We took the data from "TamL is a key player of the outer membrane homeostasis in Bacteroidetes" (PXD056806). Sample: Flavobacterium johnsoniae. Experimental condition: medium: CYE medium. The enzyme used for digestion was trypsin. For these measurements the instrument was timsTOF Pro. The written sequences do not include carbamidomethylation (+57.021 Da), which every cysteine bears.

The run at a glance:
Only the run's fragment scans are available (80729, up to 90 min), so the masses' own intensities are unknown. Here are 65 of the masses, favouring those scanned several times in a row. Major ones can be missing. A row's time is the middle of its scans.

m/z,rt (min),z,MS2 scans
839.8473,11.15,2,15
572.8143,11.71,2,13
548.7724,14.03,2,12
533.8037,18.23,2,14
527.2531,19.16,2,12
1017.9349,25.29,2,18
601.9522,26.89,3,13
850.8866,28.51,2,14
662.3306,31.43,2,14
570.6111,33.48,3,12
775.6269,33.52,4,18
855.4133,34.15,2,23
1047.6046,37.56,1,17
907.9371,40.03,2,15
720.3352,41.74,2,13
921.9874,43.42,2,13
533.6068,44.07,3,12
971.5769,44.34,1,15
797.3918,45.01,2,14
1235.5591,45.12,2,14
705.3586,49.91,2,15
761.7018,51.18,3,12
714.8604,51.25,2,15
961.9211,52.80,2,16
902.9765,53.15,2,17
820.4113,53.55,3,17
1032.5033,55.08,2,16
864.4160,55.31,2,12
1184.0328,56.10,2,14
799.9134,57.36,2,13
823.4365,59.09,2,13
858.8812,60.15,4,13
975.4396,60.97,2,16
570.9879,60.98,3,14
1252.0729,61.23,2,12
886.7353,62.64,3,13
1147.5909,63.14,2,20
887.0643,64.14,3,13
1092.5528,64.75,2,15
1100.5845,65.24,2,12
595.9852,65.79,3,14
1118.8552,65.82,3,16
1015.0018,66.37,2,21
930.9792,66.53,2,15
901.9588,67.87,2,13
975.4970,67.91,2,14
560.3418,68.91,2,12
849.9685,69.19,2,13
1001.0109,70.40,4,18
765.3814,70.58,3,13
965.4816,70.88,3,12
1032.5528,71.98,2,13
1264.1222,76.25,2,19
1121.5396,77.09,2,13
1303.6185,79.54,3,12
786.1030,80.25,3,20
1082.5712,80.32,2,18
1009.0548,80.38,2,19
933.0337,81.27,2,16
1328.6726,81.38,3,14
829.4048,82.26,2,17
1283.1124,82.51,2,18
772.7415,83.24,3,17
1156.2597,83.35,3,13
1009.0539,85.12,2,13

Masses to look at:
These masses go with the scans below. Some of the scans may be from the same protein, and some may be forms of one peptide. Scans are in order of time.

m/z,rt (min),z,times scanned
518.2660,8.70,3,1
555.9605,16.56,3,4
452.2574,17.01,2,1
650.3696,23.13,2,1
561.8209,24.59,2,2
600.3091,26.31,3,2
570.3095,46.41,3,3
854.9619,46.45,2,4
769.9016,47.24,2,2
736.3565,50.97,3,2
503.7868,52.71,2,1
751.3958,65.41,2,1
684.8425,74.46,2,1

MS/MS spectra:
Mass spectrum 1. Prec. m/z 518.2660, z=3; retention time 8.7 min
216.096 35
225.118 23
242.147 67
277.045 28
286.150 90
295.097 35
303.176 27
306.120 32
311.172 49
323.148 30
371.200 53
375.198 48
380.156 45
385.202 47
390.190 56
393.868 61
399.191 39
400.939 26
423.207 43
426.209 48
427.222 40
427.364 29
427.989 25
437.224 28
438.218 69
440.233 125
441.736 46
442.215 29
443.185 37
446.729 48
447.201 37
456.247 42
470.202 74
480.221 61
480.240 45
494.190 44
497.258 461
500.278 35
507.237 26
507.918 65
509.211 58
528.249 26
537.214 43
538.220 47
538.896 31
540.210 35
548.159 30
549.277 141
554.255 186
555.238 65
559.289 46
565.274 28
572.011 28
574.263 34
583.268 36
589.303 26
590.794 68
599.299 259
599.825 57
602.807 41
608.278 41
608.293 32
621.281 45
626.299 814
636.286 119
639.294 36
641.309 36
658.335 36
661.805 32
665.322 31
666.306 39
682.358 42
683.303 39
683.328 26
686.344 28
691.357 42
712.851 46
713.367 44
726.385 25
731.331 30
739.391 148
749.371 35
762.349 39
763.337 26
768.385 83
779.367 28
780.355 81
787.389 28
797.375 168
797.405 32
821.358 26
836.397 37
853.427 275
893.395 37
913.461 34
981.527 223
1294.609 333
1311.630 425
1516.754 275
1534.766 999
Sequence: QINTDKNIEGHQR (high, 99%)
Fragment ions:
303.18  y(2)
440.23  y(3)
497.26  y(4)
626.30  y(5)
739.39  y(6)
853.43  y(7)
427.22  y(7)(2+)
981.53  y(8)
599.30  y(10)(2+)
1311.63  y(11)
242.15  b(2)
286.15  y(2)-17
423.21  y(3)-17
480.24  y(4)-17
608.29  y(5)-18
836.40  y(7)-17
590.79  y(10)-17(2+)
1294.61  y(11)-17
554.26  b(5)-18
555.24  b(5)-17
682.36  b(6)-18
683.33  b(6)-17
797.38  b(7)-17
399.19  b(7)-17(2+)
216.10  int(NT)
323.15  int(GHQ)

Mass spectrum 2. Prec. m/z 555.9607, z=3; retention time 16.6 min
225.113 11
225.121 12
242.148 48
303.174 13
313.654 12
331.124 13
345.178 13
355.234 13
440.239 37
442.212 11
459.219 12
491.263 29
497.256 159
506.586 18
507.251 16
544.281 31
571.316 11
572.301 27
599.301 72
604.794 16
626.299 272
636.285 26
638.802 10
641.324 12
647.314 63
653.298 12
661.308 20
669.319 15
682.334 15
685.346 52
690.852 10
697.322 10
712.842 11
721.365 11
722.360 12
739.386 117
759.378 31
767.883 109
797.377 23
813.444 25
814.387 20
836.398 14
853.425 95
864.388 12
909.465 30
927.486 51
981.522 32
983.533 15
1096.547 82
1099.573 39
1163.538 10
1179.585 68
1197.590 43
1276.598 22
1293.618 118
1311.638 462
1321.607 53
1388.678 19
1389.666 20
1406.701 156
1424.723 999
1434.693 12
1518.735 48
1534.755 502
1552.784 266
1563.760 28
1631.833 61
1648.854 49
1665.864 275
Compared with scan 1, this peptide measures about 113.08 Da heavier. Shared peaks include scan 1's y(3), y(4), y(5), y(6), y(7), y(8), y(10)(2+) and y(11). Shifted by that mass: that scan's b(2) to 355.23 (b(3) here).
Sequence: IQINTDKNIEGHQR (high, 99%)
Fragment ions:
303.17  y(2)
440.24  y(3)
497.26  y(4)
626.30  y(5)
313.65  y(5)(2+)
739.39  y(6)
853.43  y(7)
981.52  y(8)
491.26  y(8)(2+)
1096.55  y(9)
1197.59  y(10)
599.30  y(10)(2+)
1311.64  y(11)
1424.72  y(12)
1552.78  y(13)
242.15  b(2)
355.23  b(3)
685.35  b(6)
813.44  b(7)
927.49  b(8)
721.37  y(6)-18
722.36  y(6)-17
836.40  y(7)-17
1179.59  y(10)-18
1293.62  y(11)-18
647.31  y(11)-18(2+)
1406.70  y(12)-18
1534.76  y(13)-18
767.88  y(13)-18(2+)
225.12  b(2)-17
1665.86  prec
331.12  int(NTD)
345.18  int(TDK)
459.22  int(NTDK)

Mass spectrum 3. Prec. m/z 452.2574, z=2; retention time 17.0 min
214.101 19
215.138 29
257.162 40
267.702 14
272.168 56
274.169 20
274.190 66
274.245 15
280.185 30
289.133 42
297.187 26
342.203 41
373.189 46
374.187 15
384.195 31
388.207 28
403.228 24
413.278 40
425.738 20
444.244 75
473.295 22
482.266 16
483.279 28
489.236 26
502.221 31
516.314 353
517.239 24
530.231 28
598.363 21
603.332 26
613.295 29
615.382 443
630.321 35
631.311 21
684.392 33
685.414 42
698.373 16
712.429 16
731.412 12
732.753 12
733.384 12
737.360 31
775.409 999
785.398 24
Sequence: KCVLEVR (high, 99%)
Fragment ions:
274.19  y(2)
403.23  y(3)
516.31  y(4)
615.38  y(5)
775.41  y(6)
289.13  b(2)
388.21  b(3)
630.32  b(5)
257.16  y(2)-17
598.36  y(5)-17
483.28  b(4)-18
613.30  b(5)-17
342.20  int(VLE)
373.19  int(CVL)

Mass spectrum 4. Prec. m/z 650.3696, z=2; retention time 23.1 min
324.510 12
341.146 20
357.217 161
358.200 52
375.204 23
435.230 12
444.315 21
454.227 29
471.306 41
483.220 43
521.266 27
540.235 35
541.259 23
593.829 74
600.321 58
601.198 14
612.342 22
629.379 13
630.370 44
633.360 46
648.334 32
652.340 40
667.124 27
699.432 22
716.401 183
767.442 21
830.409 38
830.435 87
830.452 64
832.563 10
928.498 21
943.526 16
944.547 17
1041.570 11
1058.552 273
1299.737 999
Sequence: LKDINSANAVVR (high, 99%)
Fragment ions:
629.38  y(6)
716.40  y(7)
830.45  y(8)
943.53  y(9)
1058.55  y(10)
593.83  y(11)(2+)
357.22  b(3)
612.34  y(6)-17
521.27  y(10)-17(2+)
1299.74  prec

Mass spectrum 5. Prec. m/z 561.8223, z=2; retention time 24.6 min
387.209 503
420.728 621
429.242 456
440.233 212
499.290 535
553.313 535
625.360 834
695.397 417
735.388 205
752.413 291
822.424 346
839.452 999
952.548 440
Sequence: IGISGAAIHQR (high, 99%)
Fragment ions:
440.23  y(3)
553.31  y(4)
695.40  y(6)
752.41  y(7)
839.45  y(8)
952.55  y(9)
499.29  b(6)
735.39  y(7)-17
822.42  y(8)-17

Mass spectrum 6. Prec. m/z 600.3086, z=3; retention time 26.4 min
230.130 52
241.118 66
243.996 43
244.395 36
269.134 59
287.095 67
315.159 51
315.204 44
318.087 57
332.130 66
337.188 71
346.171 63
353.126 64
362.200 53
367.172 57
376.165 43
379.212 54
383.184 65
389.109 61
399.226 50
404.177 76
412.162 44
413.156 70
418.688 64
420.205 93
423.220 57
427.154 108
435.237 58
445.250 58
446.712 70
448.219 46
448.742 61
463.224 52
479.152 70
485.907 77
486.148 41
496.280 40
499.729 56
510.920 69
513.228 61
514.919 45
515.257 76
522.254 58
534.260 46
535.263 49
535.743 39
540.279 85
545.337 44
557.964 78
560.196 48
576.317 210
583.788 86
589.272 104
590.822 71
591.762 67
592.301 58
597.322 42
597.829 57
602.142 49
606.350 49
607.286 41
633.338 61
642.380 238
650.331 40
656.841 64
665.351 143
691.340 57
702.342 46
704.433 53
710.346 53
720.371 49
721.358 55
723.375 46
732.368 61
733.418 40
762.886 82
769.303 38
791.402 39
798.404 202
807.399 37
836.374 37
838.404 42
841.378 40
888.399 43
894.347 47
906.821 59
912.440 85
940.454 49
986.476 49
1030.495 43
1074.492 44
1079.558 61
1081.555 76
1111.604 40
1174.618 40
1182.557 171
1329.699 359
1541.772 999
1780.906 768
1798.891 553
Sequence: EKPDHLAVAFDKEGSR (high, 99%)
Fragment ions:
448.22  y(4)
576.32  y(5)
691.34  y(6)
346.17  y(6)(2+)
838.40  y(7)
1079.56  y(10)
540.28  y(10)(2+)
1329.70  y(12)
665.35  y(12)(2+)
1541.77  y(14)
607.29  b(5)
720.37  b(6)
791.40  b(7)
446.71  y(8)-17(2+)
1174.62  y(11)-18
656.84  y(12)-17(2+)
762.89  y(14)-17(2+)
241.12  b(2)-17
337.19  b(3)-18
589.27  b(5)-18
732.37  b(13)-17(2+)
633.34  int(PDHLAV)

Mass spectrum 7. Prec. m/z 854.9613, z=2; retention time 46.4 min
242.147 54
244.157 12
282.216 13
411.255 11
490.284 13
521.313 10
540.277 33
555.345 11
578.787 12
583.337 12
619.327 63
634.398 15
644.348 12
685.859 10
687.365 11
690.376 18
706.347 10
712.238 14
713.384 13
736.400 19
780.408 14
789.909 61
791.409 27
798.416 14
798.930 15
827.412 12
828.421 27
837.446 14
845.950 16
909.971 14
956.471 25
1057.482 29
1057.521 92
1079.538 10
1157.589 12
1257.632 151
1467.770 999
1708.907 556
Sequence: LQPITVTEHAETLEK (high, 99%)
Fragment ions:
490.28  y(4)
619.33  y(5)
690.38  y(6)
827.41  y(7)
956.47  y(8)
1057.52  y(9)
578.79  y(10)(2+)
1257.63  y(11)
685.86  y(12)(2+)
1467.77  y(13)
798.42  y(14)(2+)
242.15  b(2)
789.91  y(14)-17(2+)
634.40  b(6)-18
845.95  prec-18(2+)
1708.91  prec
411.26  int(PITV)

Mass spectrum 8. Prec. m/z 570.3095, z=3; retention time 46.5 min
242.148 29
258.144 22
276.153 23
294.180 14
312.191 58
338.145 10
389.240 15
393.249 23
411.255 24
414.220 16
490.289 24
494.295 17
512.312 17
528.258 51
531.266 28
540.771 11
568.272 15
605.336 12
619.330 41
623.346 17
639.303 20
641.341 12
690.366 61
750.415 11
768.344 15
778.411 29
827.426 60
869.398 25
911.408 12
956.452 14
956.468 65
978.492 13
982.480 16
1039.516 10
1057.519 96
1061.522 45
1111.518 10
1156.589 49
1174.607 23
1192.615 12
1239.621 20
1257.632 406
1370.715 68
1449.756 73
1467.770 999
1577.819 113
The same neutral mass as scan 7, in a different charge state and at about the same time. The peaks in common include that scan's y(4), y(5), y(6), y(7), y(8), y(9), y(11) and y(13).
Sequence: LQPITVTEHAETLEK (high, 99%)
Fragment ions:
276.15  y(2)
389.24  y(3)
490.29  y(4)
619.33  y(5)
690.37  y(6)
827.43  y(7)
414.22  y(7)(2+)
956.47  y(8)
1057.52  y(9)
1156.59  y(10)
1257.63  y(11)
1370.72  y(12)
1467.77  y(13)
242.15  b(2)
258.14  y(2)-18
1039.52  y(9)-18
1239.62  y(11)-18
1449.76  y(13)-18
1577.82  y(14)-18
294.18  int(PIT-18)
312.19  int(PIT)
338.15  int(EHA)
512.31  int(PITVT)

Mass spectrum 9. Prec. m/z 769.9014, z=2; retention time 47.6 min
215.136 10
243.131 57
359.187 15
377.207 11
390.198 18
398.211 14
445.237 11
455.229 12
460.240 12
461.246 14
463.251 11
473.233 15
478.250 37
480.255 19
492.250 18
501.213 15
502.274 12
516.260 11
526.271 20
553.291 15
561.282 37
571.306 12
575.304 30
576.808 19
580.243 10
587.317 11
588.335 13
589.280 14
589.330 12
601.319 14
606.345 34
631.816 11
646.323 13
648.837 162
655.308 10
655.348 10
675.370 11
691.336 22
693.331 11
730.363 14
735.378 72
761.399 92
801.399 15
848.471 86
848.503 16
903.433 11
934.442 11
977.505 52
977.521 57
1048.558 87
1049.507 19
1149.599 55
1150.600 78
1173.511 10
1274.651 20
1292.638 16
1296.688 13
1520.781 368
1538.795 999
Sequence: EIFTAELEKTETK (high, 99%)
Fragment ions:
377.21  y(3)
478.25  y(4)
606.35  y(5)
735.38  y(6)
848.47  y(7)
977.52  y(8)
1048.56  y(9)
1149.60  y(10)
575.30  y(10)(2+)
1296.69  y(11)
648.84  y(11)(2+)
243.13  b(2)
390.20  b(3)
691.34  b(6)
646.32  b(11)(2+)
359.19  y(3)-18
460.24  y(4)-18
588.34  y(5)-18
589.33  y(5)-17
480.26  y(8)-18(2+)
516.26  y(9)-17(2+)
473.23  b(4)-18
215.14  a(2)
761.40  prec-17(2+)
1538.80  prec
1150.60  y(10) iso1

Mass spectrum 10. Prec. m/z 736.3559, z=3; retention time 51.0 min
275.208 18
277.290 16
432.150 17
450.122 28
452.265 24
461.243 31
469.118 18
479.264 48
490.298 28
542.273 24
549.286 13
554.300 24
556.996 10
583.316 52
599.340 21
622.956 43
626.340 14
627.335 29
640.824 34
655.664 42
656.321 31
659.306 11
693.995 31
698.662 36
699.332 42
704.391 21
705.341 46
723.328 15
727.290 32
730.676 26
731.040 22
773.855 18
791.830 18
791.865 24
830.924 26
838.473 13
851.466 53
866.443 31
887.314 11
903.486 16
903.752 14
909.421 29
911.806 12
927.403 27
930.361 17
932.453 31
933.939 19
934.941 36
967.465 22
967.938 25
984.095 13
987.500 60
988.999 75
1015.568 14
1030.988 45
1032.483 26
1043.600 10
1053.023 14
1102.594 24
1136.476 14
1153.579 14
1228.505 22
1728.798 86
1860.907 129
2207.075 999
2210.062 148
Sequence: IEVHFGDEN[Deamidated]GEKFSLNDKK (high, 98%)
Fragment ions:
275.21  y(2)
704.39  y(6)
851.47  y(7)
583.32  y(10)(2+)
640.82  y(11)(2+)
705.34  y(12)(2+)
1728.80  y(15)
698.66  y(18)(3+)
479.26  b(4)
626.34  b(5)
927.40  b(8)
1228.51  b(11)
909.42  b(16)(2+)
1030.99  b(18)(2+)
599.34  y(5)-18
461.24  b(4)-18
730.68  prec-17(3+)
2207.08  prec

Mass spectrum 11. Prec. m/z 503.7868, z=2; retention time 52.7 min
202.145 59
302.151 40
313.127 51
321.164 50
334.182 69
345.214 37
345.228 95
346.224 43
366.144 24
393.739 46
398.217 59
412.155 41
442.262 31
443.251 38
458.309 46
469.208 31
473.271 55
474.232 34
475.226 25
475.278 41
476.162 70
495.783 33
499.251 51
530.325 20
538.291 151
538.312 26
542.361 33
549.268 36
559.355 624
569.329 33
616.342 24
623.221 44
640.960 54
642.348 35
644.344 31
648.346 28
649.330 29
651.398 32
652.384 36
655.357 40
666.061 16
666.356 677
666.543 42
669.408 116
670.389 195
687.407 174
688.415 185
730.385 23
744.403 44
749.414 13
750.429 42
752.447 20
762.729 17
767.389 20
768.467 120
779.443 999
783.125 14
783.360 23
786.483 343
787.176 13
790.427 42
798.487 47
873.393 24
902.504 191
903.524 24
Sequence: GYVQTILGR (high, 99%)
Fragment ions:
345.23  y(3)
458.31  y(4)
559.36  y(5)
687.41  y(6)
786.48  y(7)
475.28  y(8)(2+)
549.27  b(5)
669.41  y(6)-18
670.39  y(6)-17
768.47  y(7)-18
302.15  b(3)-18
644.34  b(6)-18

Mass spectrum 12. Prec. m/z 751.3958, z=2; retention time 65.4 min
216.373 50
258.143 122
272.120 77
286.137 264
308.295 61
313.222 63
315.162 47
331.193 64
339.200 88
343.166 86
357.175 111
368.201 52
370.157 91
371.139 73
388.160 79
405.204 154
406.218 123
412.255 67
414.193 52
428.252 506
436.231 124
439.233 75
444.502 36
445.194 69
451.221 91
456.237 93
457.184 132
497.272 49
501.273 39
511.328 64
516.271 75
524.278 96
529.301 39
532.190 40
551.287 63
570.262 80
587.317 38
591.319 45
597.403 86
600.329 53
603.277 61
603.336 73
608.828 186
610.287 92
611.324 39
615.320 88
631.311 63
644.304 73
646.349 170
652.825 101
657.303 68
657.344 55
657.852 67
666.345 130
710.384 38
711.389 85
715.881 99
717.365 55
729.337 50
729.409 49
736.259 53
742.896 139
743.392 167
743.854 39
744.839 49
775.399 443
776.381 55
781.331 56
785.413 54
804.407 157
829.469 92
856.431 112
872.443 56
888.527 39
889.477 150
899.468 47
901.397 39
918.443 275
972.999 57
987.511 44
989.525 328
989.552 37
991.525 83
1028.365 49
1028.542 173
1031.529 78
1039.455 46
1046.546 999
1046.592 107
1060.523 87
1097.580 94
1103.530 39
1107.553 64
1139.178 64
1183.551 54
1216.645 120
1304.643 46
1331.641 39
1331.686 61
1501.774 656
Sequence: AVDGIGTIEQITER (high, 99%)
Fragment ions:
405.20  y(3)
646.35  y(5)
775.40  y(6)
989.53  y(8)
1046.55  y(9)
1216.65  y(11)
608.83  y(11)(2+)
1331.69  y(12)
666.35  y(12)(2+)
715.88  y(13)(2+)
286.14  b(3)
343.17  b(4)
456.24  b(5)
856.43  b(9)
1097.58  b(11)
501.27  y(4)-17
436.23  y(7)-17(2+)
1028.54  y(9)-18
600.33  y(11)-17(2+)
657.34  y(12)-18(2+)
258.14  a(3)
428.25  a(5)
742.90  prec-17(2+)
1501.77  prec
657.85  y(12)-18(2+) iso1
743.39  prec-17(2+) iso1

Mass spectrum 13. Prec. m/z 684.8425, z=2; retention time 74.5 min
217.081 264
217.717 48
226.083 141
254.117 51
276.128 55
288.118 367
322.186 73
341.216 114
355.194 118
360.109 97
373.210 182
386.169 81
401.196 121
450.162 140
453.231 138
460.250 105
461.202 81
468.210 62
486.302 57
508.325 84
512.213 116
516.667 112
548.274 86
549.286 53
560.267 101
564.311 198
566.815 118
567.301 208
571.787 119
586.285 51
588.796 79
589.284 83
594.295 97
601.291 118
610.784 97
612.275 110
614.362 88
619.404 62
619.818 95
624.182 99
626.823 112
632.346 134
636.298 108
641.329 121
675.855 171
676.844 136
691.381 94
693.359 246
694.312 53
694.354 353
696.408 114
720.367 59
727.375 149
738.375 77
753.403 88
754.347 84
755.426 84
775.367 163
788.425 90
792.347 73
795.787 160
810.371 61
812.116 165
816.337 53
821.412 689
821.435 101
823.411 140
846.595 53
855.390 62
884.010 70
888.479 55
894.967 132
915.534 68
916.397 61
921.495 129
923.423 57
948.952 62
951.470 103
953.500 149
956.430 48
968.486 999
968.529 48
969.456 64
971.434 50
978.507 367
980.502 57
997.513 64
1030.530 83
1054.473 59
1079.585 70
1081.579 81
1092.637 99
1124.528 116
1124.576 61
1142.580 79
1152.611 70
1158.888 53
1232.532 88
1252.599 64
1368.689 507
Sequence: TDAIFQELEFR (high, 99%)
Fragment ions:
322.19  y(2)
564.31  y(4)
693.36  y(5)
821.41  y(6)
968.49  y(7)
1081.58  y(8)
1152.61  y(9)
217.08  b(2)
288.12  b(3)
401.20  b(4)
548.27  b(5)
951.47  y(7)-17
373.21  a(4)

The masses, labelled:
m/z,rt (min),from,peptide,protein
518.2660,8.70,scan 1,QINTDKNIEGHQR,Ribosomal subunit interface protein (A0A1M5GXE8)
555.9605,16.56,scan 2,IQINTDKNIEGHQR,Ribosomal subunit interface protein (A0A1M5GXE8)
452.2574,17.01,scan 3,KCVLEVR,Ribosomal subunit interface protein (A0A1M5GXE8)
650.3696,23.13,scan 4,LKDINSANAVVR,polA
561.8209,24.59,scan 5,IGISGAAIHQR,"Lrp/AsnC family transcriptional regulator, regulator for asnA, asnC and gidA (A0A1M5TD19)"
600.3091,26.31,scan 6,EKPDHLAVAFDKEGSR,polA
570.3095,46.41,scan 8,LQPITVTEHAETLEK,Ribosomal subunit interface protein (A0A1M5GXE8)
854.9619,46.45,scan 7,LQPITVTEHAETLEK,Ribosomal subunit interface protein (A0A1M5GXE8)
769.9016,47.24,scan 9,EIFTAELEKTETK,polA
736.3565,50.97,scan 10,IEVHFGDEN[Deamidated]GEKFSLNDKK,Ribosomal subunit interface protein (A0A1M5GXE8)
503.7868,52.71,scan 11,GYVQTILGR,polA
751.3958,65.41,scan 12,AVDGIGTIEQITER,adk
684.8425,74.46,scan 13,TDAIFQELEFR,polA

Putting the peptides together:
- Scans 1, 2, 3, 7, 8 and 10: 5 peptides of Ribosomal subunit interface protein (SAMN05444388_101605, A0A1M5GXE8). These scans cover residues 3-16, 39-63 and 67-81 of its 104 residues.
- Scans 4, 6, 9, 11 and 13: 5 peptides of DNA polymerase I (polA, A5FJH6). These scans cover residues 53-68, 273-283, 529-541, 834-842 and 846-857 of its 949 residues.